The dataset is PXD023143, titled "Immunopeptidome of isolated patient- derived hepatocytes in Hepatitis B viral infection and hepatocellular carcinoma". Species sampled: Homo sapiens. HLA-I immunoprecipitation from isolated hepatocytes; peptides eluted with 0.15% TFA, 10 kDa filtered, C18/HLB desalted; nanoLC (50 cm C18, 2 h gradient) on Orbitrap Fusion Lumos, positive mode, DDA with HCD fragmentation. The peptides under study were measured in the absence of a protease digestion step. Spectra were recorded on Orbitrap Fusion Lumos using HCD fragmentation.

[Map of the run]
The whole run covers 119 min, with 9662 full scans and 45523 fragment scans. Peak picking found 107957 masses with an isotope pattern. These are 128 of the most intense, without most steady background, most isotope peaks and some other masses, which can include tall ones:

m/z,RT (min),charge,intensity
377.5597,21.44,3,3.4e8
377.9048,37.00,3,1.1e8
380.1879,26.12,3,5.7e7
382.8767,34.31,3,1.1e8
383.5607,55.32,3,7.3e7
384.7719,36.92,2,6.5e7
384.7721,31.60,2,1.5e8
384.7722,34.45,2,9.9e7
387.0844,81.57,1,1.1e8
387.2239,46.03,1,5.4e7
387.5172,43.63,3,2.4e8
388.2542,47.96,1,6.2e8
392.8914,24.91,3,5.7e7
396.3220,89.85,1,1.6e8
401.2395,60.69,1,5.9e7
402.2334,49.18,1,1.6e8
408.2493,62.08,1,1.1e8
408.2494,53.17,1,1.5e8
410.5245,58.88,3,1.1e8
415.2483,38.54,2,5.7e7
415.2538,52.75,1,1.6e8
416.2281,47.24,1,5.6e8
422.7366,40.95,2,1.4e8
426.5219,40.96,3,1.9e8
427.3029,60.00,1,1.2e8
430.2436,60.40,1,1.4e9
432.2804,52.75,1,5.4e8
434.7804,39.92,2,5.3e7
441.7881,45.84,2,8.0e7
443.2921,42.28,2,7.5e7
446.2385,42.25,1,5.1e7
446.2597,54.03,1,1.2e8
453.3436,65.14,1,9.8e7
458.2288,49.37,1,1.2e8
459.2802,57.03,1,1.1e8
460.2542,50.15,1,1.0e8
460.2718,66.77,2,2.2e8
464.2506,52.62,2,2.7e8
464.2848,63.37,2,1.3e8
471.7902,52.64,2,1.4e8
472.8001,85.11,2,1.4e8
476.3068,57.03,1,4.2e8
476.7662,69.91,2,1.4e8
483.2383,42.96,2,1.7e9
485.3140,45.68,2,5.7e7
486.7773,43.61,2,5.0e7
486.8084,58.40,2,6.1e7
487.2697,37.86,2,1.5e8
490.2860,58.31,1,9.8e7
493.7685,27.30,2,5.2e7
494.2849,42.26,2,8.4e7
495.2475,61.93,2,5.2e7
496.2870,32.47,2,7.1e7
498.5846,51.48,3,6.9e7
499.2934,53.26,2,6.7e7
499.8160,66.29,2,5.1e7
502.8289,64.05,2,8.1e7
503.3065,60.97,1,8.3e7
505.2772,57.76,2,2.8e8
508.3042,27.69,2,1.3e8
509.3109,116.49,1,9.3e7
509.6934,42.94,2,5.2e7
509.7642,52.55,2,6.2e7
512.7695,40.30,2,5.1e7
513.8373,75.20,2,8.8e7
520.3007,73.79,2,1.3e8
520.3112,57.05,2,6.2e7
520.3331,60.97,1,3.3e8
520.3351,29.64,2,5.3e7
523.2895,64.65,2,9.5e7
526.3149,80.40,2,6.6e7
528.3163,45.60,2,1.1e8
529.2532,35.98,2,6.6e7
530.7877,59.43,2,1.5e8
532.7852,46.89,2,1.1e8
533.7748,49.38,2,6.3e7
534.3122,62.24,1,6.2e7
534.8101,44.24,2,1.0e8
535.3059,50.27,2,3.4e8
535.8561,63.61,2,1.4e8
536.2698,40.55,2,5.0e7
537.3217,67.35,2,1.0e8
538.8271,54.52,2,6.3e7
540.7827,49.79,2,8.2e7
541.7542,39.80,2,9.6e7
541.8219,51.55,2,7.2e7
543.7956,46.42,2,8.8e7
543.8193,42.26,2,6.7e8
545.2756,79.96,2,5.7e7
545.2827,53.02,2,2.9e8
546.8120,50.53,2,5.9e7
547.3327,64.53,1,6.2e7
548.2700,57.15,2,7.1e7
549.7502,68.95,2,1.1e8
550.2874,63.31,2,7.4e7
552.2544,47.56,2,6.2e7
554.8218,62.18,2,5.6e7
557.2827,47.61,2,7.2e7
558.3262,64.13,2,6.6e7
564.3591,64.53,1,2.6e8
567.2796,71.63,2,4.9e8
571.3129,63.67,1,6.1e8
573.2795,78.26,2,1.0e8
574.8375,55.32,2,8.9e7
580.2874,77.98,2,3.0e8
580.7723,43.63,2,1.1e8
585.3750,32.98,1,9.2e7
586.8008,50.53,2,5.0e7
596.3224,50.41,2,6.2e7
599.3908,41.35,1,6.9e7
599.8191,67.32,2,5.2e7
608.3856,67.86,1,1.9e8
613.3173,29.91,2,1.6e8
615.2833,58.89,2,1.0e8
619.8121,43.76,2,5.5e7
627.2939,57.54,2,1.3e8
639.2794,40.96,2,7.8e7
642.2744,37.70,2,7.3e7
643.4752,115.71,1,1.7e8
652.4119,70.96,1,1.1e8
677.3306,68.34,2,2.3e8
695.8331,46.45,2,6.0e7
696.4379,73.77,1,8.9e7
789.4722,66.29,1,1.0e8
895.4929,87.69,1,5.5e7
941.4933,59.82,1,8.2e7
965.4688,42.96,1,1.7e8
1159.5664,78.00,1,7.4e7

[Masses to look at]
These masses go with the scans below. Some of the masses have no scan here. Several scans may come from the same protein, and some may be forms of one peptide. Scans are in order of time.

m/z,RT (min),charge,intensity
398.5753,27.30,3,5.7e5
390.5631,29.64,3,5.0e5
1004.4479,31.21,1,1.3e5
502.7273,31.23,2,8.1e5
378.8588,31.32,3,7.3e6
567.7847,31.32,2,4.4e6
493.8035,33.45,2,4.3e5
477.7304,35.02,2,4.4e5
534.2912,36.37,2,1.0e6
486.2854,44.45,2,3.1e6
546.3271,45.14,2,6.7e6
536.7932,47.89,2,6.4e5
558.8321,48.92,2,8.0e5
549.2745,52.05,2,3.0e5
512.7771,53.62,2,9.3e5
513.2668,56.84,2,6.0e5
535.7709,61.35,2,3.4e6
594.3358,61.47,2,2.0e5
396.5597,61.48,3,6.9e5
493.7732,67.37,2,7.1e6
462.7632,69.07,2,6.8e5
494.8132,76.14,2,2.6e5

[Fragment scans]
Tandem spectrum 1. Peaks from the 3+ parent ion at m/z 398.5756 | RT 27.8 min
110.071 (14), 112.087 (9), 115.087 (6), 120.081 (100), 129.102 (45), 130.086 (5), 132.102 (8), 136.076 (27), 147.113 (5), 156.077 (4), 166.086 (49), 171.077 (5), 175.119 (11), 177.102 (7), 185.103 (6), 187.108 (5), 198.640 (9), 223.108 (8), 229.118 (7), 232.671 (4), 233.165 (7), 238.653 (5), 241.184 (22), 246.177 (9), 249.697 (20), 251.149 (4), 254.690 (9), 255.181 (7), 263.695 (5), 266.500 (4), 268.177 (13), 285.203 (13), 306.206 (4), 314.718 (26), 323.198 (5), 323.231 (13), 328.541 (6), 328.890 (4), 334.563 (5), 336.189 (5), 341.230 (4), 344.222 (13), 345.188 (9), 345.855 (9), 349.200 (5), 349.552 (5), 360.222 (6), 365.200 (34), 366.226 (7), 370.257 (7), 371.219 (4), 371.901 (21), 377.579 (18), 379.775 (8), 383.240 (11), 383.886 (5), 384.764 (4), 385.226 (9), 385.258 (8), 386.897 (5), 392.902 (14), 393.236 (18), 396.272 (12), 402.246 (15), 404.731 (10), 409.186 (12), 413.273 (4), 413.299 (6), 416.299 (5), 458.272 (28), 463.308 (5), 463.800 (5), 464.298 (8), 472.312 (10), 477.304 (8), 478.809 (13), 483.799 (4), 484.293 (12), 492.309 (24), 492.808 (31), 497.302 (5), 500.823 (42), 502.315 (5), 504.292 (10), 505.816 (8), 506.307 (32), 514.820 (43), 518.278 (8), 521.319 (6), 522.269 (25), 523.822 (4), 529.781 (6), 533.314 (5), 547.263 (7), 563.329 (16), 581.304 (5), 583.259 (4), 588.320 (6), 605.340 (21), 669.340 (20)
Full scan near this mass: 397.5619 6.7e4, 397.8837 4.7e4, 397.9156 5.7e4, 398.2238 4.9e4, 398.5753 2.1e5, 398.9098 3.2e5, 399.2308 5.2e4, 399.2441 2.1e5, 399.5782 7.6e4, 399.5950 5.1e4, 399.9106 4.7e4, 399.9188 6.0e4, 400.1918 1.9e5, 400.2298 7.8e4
Peak assignments:
  112.087 immonium R-17
  120.081 immonium F
  166.086 y1
  198.640 b3-17^2
  223.108 y2
  268.177 b2-17
  285.203 b2
  385.258 b6^2
  392.902 parent-17^3
  393.236 parent-17^3+i
  396.272 b3-17
  413.299 b3
  458.272 internal SLRT
  477.304 b8-18^2
  505.816 b9-18^2
  506.307 b9-17^2
  514.820 b9^2
  533.314 y9^2
  581.304 y5
Sequence: KRKSLRTTGF
Chance of being right: 99%

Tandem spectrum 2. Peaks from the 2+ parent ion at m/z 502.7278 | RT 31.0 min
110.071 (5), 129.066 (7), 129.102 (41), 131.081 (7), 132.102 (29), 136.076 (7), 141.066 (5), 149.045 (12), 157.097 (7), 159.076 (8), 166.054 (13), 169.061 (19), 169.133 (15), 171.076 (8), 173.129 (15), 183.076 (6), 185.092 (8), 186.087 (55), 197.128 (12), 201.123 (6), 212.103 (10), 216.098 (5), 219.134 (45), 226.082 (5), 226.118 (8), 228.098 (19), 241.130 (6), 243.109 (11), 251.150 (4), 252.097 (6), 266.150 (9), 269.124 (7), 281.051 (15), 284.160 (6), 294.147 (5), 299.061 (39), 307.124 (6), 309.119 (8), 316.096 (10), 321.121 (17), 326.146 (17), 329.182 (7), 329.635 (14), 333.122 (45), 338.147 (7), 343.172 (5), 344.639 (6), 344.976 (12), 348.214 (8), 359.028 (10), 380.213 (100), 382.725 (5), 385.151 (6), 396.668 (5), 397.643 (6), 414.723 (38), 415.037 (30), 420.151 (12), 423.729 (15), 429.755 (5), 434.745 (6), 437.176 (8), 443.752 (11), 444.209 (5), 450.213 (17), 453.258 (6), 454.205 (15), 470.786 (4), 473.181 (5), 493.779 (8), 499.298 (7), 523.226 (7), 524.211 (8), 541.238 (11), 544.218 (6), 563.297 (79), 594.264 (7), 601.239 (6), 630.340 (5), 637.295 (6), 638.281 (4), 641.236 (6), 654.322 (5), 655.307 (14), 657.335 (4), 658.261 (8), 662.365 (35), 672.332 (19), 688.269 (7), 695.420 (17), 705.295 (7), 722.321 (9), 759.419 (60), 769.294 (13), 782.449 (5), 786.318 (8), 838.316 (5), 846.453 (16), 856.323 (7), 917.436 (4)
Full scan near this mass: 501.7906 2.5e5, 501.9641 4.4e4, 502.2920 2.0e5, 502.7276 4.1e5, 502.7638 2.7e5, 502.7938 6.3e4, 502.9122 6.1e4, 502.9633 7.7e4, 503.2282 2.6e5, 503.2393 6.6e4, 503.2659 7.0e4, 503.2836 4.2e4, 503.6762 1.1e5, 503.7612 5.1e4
Peak assignments:
  132.102 y1
  169.061 b2-17
  186.087 b2
  201.123 y2-18
  219.134 y2
  269.124 b3-64
  316.096 b3-17
  326.146 internal PNN
  329.182 y3-18
  333.122 b3
  444.209 y4-17
  454.205 internal PNNQ
  473.181 internal M[Oxidation]PNN
  541.238 internal PNNQS
  544.218 b5
  594.264 b6-64
  641.236 b6-17
  654.322 y6-18
  655.307 y6-17
  658.261 b6
  672.332 y6
  722.321 b7-64
  769.294 b7-17
  786.318 b7
  856.323 b8-17
Sequence: GQM[Oxidation]PNNQSI
Chance of being right: 99%

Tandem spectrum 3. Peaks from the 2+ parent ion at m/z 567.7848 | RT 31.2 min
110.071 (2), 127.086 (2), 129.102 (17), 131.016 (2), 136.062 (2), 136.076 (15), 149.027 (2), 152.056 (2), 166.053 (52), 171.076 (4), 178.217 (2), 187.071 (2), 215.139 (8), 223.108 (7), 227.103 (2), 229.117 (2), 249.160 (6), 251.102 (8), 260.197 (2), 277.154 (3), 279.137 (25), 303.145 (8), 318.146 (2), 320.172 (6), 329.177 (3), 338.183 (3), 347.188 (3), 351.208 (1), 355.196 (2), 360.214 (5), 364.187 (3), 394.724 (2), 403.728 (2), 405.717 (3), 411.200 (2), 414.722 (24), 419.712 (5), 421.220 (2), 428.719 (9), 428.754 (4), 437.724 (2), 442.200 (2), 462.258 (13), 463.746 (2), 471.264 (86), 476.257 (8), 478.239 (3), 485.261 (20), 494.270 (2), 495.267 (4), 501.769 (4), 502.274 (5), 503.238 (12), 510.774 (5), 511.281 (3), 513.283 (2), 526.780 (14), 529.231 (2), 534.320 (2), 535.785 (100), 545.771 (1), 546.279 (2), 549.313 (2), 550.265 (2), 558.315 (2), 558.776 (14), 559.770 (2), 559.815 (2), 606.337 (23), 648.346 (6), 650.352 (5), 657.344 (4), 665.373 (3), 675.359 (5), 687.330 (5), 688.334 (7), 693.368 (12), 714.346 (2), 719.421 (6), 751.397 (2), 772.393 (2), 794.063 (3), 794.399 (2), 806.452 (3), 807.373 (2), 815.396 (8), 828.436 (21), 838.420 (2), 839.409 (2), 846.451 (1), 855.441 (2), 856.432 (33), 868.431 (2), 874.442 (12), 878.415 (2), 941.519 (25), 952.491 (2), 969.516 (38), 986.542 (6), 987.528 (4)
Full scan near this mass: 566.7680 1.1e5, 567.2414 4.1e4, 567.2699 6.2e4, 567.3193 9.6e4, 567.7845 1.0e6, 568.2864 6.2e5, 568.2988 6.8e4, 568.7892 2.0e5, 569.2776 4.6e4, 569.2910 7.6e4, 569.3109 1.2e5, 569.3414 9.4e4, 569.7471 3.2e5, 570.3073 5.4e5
Peak assignments:
  136.076 immonium Y
  166.053 y1
  215.139 y2-64
  279.137 y2
  303.145 b2-17
  320.172 b2
  338.183 b6-18^2
  347.188 b6^2
  364.187 internal SYL
  419.712 b7-18^2
  421.220 b3
  428.719 b7^2
  442.200 y3
  476.257 b8-18^2
  478.239 b4
  485.261 b8^2
  529.231 y4
  535.785 parent-64^2
  558.776 parent-18^2
  606.337 b5
  650.352 y6-64
  665.373 a6
  675.359 b6-18
  693.368 b6
  714.346 y6
  751.397 y7-64
  815.396 y7
  828.436 a7
  838.420 b7-18
  839.409 b7-17
  856.432 b7
  941.519 a8
  952.491 b8-17
  969.516 b8
Sequence: YRTGKSYLM[Oxidation]
Chance of being right: 99%

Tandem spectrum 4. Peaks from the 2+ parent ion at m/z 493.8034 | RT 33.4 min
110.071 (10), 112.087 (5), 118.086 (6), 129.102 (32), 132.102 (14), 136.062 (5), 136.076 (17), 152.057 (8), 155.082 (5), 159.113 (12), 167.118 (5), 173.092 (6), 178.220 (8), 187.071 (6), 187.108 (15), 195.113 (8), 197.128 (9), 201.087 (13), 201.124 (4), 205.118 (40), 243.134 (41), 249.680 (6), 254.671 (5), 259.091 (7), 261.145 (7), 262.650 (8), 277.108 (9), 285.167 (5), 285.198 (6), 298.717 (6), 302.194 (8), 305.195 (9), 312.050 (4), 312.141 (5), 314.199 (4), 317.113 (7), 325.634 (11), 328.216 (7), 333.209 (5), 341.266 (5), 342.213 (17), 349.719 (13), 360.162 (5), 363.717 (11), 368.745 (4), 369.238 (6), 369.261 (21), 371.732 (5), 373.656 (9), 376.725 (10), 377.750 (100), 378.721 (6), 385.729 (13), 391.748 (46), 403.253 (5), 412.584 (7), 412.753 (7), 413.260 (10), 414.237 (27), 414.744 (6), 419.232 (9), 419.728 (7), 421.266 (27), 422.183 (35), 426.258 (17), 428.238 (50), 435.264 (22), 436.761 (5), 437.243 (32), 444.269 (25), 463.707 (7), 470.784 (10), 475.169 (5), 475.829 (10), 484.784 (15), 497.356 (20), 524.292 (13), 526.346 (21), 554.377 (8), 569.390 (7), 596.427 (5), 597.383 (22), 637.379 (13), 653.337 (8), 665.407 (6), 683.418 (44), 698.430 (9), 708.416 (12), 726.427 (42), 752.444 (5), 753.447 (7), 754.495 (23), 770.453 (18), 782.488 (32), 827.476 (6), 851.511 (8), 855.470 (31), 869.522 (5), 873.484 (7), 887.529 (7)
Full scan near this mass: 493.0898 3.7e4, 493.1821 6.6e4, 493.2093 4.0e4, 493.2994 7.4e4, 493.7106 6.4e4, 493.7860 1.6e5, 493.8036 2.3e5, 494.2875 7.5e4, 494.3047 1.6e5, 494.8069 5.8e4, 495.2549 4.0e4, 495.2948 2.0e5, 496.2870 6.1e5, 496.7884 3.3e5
Peak assignments:
  112.087 immonium R-17
  118.086 y1
  187.108 y2-18
  205.118 y2
  333.209 b6-18^2
  341.266 a3
  342.213 b6^2
  369.261 b3
  391.748 b7^2
  414.237 internal VKGE
  426.258 b8-18^2
  435.264 b8^2
  497.356 b4
  554.377 b5
  665.407 b6-18
  683.418 b6
  754.495 a7
  782.488 b7
  851.511 b8-18
  869.522 b8
Sequence: RIVKGEVSV
Chance of being right: 99%

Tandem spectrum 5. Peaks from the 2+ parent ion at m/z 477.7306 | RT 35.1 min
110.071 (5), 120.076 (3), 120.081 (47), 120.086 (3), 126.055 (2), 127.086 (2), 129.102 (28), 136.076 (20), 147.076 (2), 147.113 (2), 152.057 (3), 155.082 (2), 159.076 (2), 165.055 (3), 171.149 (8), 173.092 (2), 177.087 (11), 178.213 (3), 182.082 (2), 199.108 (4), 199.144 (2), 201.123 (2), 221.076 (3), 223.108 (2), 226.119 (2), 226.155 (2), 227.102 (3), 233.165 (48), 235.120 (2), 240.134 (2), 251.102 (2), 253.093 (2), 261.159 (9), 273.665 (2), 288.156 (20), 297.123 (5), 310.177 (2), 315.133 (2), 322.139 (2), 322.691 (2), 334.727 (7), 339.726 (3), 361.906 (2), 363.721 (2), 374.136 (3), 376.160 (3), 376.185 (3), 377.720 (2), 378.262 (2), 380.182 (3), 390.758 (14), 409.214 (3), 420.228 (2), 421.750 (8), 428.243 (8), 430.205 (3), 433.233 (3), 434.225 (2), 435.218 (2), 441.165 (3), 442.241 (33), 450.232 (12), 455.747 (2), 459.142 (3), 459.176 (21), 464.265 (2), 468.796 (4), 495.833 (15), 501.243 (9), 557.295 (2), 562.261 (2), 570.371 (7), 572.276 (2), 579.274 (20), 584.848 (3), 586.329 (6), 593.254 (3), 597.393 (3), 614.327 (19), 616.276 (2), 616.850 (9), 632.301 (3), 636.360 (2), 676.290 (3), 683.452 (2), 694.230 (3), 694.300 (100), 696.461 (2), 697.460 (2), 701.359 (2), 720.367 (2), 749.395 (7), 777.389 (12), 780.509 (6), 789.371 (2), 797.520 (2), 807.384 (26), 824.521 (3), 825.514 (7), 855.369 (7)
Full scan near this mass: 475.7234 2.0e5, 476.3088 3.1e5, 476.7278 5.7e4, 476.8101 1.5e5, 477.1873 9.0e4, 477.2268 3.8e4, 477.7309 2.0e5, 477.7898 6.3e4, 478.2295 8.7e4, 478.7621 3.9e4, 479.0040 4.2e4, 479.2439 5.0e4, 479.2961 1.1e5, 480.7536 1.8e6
Peak assignments: -
Sequence: no confident match

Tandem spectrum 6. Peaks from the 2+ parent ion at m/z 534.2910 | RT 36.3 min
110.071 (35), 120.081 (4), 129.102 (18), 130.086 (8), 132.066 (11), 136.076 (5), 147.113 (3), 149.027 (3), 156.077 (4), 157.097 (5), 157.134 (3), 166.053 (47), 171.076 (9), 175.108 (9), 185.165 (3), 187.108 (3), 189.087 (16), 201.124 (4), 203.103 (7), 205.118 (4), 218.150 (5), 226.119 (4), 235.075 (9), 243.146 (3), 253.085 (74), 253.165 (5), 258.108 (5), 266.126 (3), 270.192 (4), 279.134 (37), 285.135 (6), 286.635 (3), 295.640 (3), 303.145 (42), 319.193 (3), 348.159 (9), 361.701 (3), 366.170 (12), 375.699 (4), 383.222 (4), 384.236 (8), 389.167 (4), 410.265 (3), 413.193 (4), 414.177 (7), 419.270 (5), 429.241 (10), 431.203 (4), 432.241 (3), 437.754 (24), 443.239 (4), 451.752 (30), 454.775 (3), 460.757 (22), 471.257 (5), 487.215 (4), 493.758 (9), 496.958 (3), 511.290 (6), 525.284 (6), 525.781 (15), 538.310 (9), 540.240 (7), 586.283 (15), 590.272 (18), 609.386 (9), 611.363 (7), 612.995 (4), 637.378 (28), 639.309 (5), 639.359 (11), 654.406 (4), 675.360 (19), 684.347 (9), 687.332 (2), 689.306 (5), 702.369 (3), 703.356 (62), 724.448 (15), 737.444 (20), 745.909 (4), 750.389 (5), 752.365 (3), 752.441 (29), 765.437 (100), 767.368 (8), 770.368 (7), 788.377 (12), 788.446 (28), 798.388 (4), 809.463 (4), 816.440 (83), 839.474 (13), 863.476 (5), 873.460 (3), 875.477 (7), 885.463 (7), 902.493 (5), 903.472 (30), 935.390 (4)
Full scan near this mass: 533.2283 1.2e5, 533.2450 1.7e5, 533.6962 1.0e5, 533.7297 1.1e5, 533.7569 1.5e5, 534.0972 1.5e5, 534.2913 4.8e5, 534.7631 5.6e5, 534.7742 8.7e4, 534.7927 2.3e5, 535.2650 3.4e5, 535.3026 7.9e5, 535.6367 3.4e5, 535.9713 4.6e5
Peak assignments:
  110.071 immonium H
  120.081 immonium F
  253.165 b2-17
  270.192 b2
  285.135 y2-18
  303.145 y2
  319.193 b6^2
  383.222 b7^2
  384.236 b3
  413.193 y3-18
  414.177 y3-17
  431.203 y3
  443.239 b8-17^2
  451.752 b8^2
  525.284 parent-18^2
  525.781 parent-17^2
  538.310 b5
  609.386 a6
  637.378 b6
  684.347 y6
  737.444 a7
  765.437 b7
  798.388 y7
  885.463 b8-17
  902.493 b8
Sequence: IRNPGVQHF
Chance of being right: 99%

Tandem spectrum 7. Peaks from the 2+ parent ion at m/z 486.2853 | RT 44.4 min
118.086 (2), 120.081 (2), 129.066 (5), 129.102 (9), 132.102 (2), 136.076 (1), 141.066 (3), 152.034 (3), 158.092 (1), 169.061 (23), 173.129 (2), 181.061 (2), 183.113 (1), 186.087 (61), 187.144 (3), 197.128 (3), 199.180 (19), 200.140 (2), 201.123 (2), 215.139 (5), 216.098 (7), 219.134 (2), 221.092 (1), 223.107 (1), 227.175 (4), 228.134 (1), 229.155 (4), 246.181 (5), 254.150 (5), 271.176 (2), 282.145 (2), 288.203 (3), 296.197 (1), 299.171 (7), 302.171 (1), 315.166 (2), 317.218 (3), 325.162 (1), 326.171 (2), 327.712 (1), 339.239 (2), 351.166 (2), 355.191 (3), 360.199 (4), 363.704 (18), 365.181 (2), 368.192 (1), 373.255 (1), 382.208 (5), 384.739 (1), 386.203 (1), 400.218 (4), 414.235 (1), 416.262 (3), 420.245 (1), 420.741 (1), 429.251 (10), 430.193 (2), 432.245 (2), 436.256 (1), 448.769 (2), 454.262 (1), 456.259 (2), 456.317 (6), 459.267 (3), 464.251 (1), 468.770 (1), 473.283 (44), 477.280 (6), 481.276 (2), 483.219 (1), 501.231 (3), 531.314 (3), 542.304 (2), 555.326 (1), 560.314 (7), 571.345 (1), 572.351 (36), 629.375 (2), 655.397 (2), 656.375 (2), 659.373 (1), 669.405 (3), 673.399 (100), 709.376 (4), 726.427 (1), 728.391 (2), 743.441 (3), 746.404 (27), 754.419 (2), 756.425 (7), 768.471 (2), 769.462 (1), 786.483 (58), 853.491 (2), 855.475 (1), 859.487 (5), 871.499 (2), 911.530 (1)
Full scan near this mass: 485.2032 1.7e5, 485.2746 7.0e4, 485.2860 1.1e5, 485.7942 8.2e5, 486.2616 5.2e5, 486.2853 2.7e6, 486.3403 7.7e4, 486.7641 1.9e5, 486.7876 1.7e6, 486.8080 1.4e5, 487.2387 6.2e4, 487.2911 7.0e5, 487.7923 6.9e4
Peak assignments:
  132.102 y1
  158.092 a2
  169.061 b2-17
  173.129 internal TV-28
  183.113 internal TV-18
  186.087 b2
  187.144 internal IT-28
  197.128 internal IT-18
  201.123 internal TV
  215.139 internal IT
  271.176 a3
  282.145 b3-17
  288.203 y2
  299.171 b3
  382.208 b4-18
  384.739 y7-18^2
  386.203 internal TVGQ
  400.218 b4
  416.262 y3
  420.741 b8^2
  448.769 y8-18^2
  456.259 y4-17
  473.283 y4
  477.280 parent-18^2
  481.276 b5-18
  555.326 y5-17
  572.351 y5
  656.375 y6-17
  673.399 y6
  768.471 y7-18
  769.462 y7-17
  786.483 y7
Sequence: GQITVGQRI
Chance of being right: 99%
Likely also present: IISQVDAKV (2+), giving y1 118.086, b2 227.175, y2 246.181, y3 317.218, y4 432.245, y5 531.314, y6 659.373, y7 746.404, y8 859.487

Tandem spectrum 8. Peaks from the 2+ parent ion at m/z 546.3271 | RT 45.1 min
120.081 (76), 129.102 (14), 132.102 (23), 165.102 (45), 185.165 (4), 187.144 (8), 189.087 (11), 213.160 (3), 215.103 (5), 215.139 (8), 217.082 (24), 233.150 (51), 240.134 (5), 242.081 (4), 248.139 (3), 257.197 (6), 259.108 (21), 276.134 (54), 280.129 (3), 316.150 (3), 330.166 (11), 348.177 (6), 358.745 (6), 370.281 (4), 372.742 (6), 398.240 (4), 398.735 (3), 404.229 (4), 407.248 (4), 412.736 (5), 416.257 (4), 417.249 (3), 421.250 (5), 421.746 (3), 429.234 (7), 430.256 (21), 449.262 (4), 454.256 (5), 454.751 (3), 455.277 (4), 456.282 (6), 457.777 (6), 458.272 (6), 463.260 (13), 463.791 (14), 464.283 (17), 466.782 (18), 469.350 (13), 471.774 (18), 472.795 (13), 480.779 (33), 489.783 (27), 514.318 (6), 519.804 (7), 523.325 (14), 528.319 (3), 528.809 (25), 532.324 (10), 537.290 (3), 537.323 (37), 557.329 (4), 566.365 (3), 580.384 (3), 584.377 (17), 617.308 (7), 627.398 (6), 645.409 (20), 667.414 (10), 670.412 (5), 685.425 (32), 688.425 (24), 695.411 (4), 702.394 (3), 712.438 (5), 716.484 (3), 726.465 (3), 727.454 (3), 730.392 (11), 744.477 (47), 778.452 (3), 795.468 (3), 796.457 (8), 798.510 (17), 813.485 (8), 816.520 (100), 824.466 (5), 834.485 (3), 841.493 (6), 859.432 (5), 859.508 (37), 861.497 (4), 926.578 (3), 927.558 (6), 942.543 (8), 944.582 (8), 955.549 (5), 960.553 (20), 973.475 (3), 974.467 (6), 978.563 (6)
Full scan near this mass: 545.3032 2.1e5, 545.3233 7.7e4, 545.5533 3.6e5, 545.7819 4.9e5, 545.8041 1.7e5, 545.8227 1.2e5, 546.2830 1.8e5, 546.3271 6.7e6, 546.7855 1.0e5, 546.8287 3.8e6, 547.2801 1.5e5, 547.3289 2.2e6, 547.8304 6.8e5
Peak assignments:
  120.081 immonium F
  132.102 y1
  185.165 internal LV-28
  189.087 internal DT-28
  213.160 internal LV
  215.103 internal VD
  215.139 y2-18
  217.082 internal DT
  233.150 y2
  248.139 a2
  257.197 internal KK
  259.108 b2-17
  276.134 b2
  316.150 internal VDT
  330.166 y3-18
  348.177 y3
  370.281 internal KKL
  372.742 b6^2
  404.229 b3
  421.250 b7-18^2
  421.746 b7-17^2
  429.234 y4-18
  430.256 b7^2
  456.282 internal KLVD
  463.791 y8-18^2
  464.283 y8-17^2
  469.350 internal KKLV
  471.774 b8-18^2
  472.795 y8^2
  480.779 b8^2
  514.318 b4-18
  532.324 b4
  537.323 parent-18^2
  627.398 b5-18
  645.409 b5
  670.412 y6-18
  688.425 y6
  716.484 a6
  726.465 b6-18
  727.454 b6-17
  744.477 b6
  798.510 y7-18
  816.520 y7
  841.493 b7-18
  859.508 b7
  927.558 y8-17
  942.543 b8-18
  944.582 y8
  960.553 b8
Sequence: FQKKLVDTI
Chance of being right: 99%

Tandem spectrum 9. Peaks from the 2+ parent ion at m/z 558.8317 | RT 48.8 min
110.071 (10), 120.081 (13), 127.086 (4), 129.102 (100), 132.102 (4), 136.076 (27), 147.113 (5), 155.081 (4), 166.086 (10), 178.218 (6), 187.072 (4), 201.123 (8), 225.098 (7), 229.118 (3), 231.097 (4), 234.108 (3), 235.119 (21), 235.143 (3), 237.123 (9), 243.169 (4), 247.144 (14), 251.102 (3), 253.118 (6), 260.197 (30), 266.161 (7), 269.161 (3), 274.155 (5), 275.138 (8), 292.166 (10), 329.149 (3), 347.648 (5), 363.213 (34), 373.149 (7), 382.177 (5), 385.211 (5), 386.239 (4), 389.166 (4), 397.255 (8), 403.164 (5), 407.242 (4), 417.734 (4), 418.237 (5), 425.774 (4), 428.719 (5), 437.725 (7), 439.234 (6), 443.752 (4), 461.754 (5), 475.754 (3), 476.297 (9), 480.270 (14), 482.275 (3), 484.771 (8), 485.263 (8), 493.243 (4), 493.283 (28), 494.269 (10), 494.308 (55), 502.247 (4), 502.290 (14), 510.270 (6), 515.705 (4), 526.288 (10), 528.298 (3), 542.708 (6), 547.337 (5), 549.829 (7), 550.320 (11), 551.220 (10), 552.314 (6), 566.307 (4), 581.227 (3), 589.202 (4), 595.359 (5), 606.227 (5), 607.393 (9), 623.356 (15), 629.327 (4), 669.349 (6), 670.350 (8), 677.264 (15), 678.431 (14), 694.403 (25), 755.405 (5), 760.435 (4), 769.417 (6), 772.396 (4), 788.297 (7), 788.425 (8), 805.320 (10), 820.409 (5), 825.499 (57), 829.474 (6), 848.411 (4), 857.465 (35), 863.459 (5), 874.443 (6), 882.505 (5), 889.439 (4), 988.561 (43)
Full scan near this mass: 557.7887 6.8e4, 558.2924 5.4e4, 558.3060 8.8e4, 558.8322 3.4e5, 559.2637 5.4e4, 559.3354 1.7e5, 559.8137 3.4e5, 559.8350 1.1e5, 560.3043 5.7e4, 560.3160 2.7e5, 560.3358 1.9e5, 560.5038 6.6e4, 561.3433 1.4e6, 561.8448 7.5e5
Peak assignments:
  110.071 immonium H
  120.081 immonium F
  132.102 y1
  136.076 immonium Y
  235.119 internal PH
  243.169 y2-17
  260.197 y2
  266.161 internal HK
  274.155 b2-18
  275.138 b2-17
  292.166 b2
  363.213 internal PHK
  382.177 internal YFA
  397.255 y3
  439.234 b3
  476.297 y4-18
  482.275 a4
  484.771 b8-17^2
  493.243 b4-17
  493.283 b8^2
  494.308 y4
  510.270 b4
  549.829 parent-18^2
  550.320 parent-17^2
  595.359 a5
  607.393 y5
  623.356 b5
  678.431 y6
  825.499 y7
  829.474 a7
  857.465 b7
  988.561 y8
Sequence: KYFALPHKI
Chance of being right: 99%

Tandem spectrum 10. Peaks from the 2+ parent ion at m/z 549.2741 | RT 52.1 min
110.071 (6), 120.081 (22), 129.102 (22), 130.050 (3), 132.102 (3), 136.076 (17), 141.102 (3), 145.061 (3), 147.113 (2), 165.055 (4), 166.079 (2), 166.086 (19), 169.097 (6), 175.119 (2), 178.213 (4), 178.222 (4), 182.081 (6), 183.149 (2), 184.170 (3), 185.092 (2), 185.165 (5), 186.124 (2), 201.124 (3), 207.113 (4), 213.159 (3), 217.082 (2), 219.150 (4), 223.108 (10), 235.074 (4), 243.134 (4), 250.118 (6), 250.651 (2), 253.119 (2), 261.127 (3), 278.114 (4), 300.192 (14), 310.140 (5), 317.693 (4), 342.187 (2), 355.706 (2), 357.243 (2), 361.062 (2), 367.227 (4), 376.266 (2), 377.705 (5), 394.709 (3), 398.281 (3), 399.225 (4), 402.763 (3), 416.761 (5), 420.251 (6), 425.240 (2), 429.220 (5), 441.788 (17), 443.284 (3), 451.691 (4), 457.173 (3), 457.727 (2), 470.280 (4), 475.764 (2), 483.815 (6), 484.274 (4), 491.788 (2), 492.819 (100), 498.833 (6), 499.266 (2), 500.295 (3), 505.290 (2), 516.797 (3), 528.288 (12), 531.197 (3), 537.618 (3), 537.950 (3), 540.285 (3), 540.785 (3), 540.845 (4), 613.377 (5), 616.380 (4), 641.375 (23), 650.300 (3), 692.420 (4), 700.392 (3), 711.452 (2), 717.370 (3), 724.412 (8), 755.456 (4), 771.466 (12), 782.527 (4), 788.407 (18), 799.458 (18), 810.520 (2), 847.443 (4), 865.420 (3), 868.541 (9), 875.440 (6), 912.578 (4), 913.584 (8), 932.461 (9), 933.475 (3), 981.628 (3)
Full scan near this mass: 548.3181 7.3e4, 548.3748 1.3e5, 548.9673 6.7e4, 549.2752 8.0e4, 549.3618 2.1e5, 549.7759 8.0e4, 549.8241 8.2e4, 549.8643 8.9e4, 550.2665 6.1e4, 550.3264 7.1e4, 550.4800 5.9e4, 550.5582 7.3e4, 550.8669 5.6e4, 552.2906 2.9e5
Peak assignments:
  120.081 immonium F
  166.086 y1
  223.108 y2
  300.192 internal SVL
  310.140 y3
  342.187 b3
  394.709 b7^2
  429.220 b4
  457.173 y4
  457.727 b9-18^2
  500.295 a5
  528.288 b5
  613.377 a6
  641.375 b6
  724.412 b7-64
  788.407 b7
  847.443 a8
  875.440 b8
  932.461 b9
Sequence: ARNSVLM[Oxidation]SGF
Chance of being right: 99%

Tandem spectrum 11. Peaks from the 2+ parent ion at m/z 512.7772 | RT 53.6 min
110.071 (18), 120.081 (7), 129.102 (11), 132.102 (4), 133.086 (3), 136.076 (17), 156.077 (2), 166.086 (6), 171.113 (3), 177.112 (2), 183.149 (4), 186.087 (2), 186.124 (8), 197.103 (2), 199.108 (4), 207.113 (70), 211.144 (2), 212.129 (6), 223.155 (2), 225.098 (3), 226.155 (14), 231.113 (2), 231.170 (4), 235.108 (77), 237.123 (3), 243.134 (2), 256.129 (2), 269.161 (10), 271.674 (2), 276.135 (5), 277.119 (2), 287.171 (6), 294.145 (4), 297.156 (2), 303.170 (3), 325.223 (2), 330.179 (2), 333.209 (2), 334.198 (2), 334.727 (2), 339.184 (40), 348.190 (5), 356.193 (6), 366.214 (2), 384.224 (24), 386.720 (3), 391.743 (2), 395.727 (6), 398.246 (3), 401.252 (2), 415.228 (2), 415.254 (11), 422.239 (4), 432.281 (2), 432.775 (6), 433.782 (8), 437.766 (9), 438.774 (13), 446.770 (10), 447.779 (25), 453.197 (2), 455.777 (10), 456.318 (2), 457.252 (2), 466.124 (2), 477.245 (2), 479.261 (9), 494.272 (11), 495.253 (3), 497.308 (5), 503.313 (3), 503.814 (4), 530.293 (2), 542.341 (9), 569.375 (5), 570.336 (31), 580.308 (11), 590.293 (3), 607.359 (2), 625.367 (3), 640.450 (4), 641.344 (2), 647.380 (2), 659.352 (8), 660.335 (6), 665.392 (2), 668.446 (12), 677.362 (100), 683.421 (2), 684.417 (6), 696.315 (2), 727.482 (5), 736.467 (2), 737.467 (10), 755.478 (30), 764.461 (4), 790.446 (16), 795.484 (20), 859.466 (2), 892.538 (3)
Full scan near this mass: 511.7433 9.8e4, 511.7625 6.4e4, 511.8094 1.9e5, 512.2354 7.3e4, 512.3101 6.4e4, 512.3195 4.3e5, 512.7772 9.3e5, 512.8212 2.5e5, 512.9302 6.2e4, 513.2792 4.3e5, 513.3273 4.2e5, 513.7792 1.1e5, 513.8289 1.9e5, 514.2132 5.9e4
Peak assignments:
  120.081 immonium F
  136.076 immonium Y
  166.086 y1
  171.113 internal PT-28
  183.149 internal LP-28
  186.124 internal GK
  199.108 internal PT
  207.113 a2
  211.144 internal LP
  235.108 b2
  256.129 internal PTG
  269.161 internal TGK-18
  276.135 y2-18
  277.119 y2-17
  287.171 internal TGK
  294.145 y2
  330.179 b3-18
  339.184 y6^2
  348.190 b3
  384.224 internal PTGK
  386.720 y7-18^2
  395.727 y7^2
  415.228 internal TGKQ
  422.239 y3
  479.261 y4
  580.308 y5
  659.352 y6-18
  660.335 y6-17
  677.362 y6
  790.446 y7
  859.466 b8
Sequence: AYLPTGKQF
Chance of being right: 99%
Likely also present: SRVNIPKVL (2+), giving y1 132.102, y2 231.170, y4 456.318, b4 457.252, b5 570.336, b7 795.484

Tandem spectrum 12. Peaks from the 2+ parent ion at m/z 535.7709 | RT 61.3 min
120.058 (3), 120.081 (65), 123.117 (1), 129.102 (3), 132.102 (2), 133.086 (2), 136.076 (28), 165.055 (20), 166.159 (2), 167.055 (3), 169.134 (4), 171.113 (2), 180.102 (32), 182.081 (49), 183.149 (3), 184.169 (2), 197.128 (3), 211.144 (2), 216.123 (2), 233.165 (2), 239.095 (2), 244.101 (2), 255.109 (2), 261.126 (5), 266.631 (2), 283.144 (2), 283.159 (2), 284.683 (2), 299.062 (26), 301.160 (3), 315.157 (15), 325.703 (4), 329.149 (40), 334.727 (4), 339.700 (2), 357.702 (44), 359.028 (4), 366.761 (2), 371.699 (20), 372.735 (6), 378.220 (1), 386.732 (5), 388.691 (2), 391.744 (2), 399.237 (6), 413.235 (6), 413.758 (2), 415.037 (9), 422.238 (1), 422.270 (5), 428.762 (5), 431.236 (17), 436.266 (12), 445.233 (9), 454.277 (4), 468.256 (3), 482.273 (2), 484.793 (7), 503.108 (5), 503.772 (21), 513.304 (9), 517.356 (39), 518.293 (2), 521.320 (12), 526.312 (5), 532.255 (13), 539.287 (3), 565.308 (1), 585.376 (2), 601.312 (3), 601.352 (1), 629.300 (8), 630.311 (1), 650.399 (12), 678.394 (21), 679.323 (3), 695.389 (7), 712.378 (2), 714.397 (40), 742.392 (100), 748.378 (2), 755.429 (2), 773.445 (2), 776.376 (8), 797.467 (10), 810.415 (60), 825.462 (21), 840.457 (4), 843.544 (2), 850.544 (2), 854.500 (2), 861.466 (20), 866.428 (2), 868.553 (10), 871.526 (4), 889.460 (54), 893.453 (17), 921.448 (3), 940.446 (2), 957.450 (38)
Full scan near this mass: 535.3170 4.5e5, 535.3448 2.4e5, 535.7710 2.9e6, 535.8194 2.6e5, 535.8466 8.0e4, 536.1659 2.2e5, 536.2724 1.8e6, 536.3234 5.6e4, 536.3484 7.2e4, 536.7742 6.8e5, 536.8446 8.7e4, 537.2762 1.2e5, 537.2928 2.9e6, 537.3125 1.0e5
Peak assignments:
  120.081 immonium F
  136.076 immonium Y
  182.081 y1
  183.149 internal PI-28
  197.128 b2-64
  211.144 internal PI
  261.126 b2
  266.631 b4^2
  315.157 b5^2
  329.149 y2
  371.699 b6^2
  445.233 b7^2
  468.256 b4-64
  482.273 internal DRPI
  503.772 parent-64^2
  532.255 b4
  539.287 y4
  565.308 b5-64
  678.394 b6-64
  695.389 y5
  714.397 a6
  742.392 b6
  810.415 y6
  825.462 b7-64
  861.466 a7
  889.460 b7
  893.453 y7-64
  957.450 y7
Sequence: LM[Oxidation]DRPIFY
Chance of being right: 99%

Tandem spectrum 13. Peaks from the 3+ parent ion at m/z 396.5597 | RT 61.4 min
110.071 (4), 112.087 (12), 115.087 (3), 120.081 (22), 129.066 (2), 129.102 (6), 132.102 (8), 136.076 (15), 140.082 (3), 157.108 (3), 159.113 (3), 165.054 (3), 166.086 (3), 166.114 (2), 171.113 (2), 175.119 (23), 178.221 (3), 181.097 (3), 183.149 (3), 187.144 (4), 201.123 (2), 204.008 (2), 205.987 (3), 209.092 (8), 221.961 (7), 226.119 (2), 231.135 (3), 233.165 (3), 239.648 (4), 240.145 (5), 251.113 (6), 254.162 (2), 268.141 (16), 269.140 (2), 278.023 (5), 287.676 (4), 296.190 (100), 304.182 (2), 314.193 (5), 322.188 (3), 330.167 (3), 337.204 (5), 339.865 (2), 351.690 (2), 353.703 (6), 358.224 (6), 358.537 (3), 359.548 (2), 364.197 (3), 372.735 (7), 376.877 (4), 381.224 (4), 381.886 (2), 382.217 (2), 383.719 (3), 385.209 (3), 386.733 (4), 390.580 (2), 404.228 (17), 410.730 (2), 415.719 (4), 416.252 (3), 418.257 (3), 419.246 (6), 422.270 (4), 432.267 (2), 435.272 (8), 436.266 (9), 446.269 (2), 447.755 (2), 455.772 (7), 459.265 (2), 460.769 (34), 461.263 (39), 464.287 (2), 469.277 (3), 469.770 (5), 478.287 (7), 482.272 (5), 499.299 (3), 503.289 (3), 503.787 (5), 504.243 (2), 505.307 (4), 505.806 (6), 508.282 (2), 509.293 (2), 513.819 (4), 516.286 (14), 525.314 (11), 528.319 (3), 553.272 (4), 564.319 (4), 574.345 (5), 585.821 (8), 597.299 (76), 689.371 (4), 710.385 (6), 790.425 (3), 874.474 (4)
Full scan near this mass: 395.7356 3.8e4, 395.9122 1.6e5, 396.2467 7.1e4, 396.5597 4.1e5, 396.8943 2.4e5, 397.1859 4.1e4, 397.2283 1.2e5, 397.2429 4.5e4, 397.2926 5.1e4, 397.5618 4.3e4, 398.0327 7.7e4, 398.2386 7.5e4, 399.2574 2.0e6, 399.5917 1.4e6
Peak assignments:
  112.087 immonium R-17
  120.081 immonium F
  157.108 y1-18
  166.114 y2^2
  175.119 y1
  231.135 y3-17^2
  239.648 y3^2
  240.145 a2
  251.113 b2-17
  268.141 b2
  287.676 y4-17^2
  296.190 y4^2
  314.193 y2-17
  330.167 internal LTD
  353.703 y5^2
  359.548 y8^3
  364.197 b3-17
  381.224 b3
  404.228 y6^2
  460.769 y7^2
  461.263 y3-17
  478.287 y3
  482.272 b4
  574.345 y4-17
  597.299 b5
  689.371 y5-17
  710.385 b6
  790.425 y6-17
Sequence: [Gln->pyro-Glu]-QRLTDIFRR
Chance of being right: 99%

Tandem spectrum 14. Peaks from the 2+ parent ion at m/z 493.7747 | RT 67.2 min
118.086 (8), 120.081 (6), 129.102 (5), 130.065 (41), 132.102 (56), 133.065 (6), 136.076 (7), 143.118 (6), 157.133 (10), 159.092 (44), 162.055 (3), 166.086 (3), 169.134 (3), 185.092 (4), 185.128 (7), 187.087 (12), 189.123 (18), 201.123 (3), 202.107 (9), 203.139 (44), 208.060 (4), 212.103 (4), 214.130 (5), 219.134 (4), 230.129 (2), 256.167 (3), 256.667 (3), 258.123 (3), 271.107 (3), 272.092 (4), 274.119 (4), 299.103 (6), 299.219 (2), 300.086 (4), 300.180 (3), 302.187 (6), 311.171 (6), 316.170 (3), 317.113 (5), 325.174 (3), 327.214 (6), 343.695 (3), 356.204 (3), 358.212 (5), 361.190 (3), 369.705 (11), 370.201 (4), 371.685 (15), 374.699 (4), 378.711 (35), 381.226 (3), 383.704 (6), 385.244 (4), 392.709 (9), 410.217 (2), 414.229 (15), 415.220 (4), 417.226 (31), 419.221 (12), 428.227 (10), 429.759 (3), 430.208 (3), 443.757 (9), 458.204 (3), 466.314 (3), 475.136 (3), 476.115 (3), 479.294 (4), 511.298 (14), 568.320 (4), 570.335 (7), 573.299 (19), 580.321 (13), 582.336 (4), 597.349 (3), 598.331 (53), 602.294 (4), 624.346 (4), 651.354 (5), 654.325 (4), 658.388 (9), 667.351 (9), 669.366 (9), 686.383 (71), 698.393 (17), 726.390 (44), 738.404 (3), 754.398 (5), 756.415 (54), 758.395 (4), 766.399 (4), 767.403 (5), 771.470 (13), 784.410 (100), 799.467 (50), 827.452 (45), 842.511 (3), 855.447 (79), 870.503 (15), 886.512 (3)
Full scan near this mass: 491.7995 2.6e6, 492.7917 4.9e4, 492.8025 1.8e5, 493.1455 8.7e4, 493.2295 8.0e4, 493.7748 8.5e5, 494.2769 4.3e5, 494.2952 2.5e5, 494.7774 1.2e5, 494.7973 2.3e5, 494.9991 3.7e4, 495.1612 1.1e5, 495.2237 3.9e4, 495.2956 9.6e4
Peak assignments:
  132.102 y1
  159.092 immonium W
  185.128 y2-18
  203.139 y2
  214.130 b2
  299.219 a3
  327.214 b3
  383.704 b7-18^2
  392.709 b7^2
  419.221 b8-18^2
  428.227 b8^2
  458.204 internal PSSW
  511.298 b5
  570.335 a6
  580.321 b6-18
  598.331 b6
  756.415 a7
  766.399 b7-18
  784.410 b7
  827.452 a8
  855.447 b8
Sequence: GRLPSSWAL
Chance of being right: 99%

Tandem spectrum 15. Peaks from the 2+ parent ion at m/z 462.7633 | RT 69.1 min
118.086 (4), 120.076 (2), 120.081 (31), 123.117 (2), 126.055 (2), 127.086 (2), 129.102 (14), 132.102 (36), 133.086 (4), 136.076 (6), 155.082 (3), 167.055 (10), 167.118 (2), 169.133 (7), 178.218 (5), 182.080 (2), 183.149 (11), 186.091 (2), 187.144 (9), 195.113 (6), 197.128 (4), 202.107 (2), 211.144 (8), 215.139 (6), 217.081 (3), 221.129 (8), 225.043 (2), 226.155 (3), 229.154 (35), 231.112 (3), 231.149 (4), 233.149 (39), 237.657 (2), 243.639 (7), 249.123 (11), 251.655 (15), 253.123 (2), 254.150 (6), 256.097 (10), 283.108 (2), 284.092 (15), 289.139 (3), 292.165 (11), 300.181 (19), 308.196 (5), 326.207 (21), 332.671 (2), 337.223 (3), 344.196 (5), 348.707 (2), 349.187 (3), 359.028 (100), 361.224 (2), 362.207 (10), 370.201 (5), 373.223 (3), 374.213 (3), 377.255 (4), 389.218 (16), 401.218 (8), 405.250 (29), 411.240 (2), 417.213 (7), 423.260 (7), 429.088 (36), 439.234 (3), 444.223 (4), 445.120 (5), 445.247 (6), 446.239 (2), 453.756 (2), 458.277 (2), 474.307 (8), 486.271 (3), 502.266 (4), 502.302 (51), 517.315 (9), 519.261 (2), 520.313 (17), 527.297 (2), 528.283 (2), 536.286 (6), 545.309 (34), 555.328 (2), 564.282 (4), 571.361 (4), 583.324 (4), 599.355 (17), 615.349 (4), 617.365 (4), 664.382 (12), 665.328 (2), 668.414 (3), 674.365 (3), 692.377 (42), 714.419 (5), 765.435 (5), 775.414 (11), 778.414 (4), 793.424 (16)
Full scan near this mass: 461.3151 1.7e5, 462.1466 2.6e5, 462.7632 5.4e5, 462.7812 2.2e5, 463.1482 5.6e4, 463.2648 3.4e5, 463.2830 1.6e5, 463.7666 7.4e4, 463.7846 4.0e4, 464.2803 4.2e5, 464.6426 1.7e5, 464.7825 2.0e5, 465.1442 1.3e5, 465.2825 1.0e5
Peak assignments:
  120.081 immonium F
  132.102 y1
  136.076 immonium Y
  215.139 y2-18
  233.149 y2
  254.150 internal GPV
  292.165 b2
  344.196 internal PVF
  349.187 b3
  362.207 y3-18
  401.218 internal GPVF
  417.213 internal YGPV
  445.247 internal PVFT
  446.239 b4
  453.756 parent-18^2
  517.315 a5
  527.297 b5-18
  528.283 b5-17
  545.309 b5
  615.349 y6-18
  664.382 a6
  674.365 b6-18
  692.377 b6
  775.414 b7-18
  778.414 y7-18
  793.424 b7
Sequence: KYGPVFTI
Chance of being right: 99%

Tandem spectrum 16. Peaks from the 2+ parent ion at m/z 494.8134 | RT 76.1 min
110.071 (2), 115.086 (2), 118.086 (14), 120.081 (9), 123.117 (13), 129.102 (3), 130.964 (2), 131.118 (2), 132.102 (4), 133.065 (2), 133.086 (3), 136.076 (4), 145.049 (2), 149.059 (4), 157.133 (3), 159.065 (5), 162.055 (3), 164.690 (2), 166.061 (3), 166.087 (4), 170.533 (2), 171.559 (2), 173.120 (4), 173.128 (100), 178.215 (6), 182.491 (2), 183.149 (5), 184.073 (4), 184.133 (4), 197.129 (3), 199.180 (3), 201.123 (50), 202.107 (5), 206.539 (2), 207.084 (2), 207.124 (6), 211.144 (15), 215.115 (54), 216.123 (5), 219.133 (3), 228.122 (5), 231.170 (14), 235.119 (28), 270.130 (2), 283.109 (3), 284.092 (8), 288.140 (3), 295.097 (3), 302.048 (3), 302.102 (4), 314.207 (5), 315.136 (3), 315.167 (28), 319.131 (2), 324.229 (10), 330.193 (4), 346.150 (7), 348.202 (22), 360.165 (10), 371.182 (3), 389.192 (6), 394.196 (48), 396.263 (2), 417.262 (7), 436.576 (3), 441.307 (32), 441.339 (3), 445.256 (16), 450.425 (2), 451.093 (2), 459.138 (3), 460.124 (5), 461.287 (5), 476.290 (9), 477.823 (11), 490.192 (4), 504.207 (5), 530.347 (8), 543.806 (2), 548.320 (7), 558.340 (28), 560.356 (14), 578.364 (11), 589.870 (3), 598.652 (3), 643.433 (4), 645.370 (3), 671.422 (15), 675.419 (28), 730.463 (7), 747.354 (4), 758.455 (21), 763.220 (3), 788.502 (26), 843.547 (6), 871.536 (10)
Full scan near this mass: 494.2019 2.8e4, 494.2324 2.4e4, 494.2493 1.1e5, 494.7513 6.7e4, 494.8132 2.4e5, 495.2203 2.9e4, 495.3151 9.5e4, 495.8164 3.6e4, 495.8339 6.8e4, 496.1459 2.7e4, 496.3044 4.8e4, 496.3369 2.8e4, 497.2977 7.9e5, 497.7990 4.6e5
Peak assignments:
  110.071 immonium H
  118.086 y1
  173.128 a2
  201.123 b2
  231.170 y2
  314.207 b3
  324.229 internal LLP
  348.202 internal LPH
  441.307 y4
  445.256 internal LPHP
  461.287 internal LLPH
  548.320 b5
  558.340 internal PHPII
  578.364 y5
  645.370 b6
  675.419 y6
  730.463 a7
  758.455 b7
  788.502 y7
  843.547 a8
  871.536 b8
Sequence: SLLPHPIIV
Chance of being right: 99%

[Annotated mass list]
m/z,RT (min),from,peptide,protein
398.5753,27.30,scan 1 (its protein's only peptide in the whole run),KRKSLRTTGF,ARID4B (rests on one peptide)
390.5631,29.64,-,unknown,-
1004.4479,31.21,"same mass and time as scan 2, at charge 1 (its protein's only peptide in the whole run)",GQM[Oxidation]PNNQSI,TNRC6A (rests on one peptide)
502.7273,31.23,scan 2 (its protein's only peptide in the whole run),GQM[Oxidation]PNNQSI,TNRC6A (rests on one peptide)
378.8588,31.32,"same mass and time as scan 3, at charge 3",YRTGKSYLM[Oxidation],GBP4 (or a close relative)
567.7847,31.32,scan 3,YRTGKSYLM[Oxidation],GBP4 (or a close relative)
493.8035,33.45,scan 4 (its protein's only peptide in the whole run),RIVKGEVSV,EDC4 (rests on one peptide)
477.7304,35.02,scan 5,unknown,-
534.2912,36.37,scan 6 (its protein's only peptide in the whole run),IRNPGVQHF,LHFPL2 (rests on one peptide)
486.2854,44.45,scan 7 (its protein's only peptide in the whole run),GQITVGQRI,BRAF (rests on one peptide)
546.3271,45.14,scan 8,FQKKLVDTI,GBP4
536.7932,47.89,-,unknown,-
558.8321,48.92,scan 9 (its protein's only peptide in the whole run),KYFALPHKI,TUT7 (rests on one peptide)
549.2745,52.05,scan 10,ARNSVLM[Oxidation]SGF,AMPD2
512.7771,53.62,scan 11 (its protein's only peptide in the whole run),AYLPTGKQF,ATG3 (rests on one peptide)
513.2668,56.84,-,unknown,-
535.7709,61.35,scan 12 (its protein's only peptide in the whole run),LM[Oxidation]DRPIFY,GALNS (rests on one peptide)
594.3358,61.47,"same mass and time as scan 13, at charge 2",[Gln->pyro-Glu]-QRLTDIFRR,PDCD6
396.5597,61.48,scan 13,[Gln->pyro-Glu]-QRLTDIFRR,PDCD6
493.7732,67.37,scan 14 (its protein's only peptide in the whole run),GRLPSSWAL,ITFG1 (rests on one peptide)
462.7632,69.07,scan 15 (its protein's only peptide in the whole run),KYGPVFTI,CYP2S1 (rests on one peptide)
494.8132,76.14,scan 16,SLLPHPIIV,TBC1D8

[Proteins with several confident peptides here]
- Scans 3 and 8: 2 peptides of Guanylate-binding protein 4 (GBP4, Q96PP9). These scans cover residues 62-70 and 394-402 of its 640 residues. 1 of the peptides could also come from a close relative.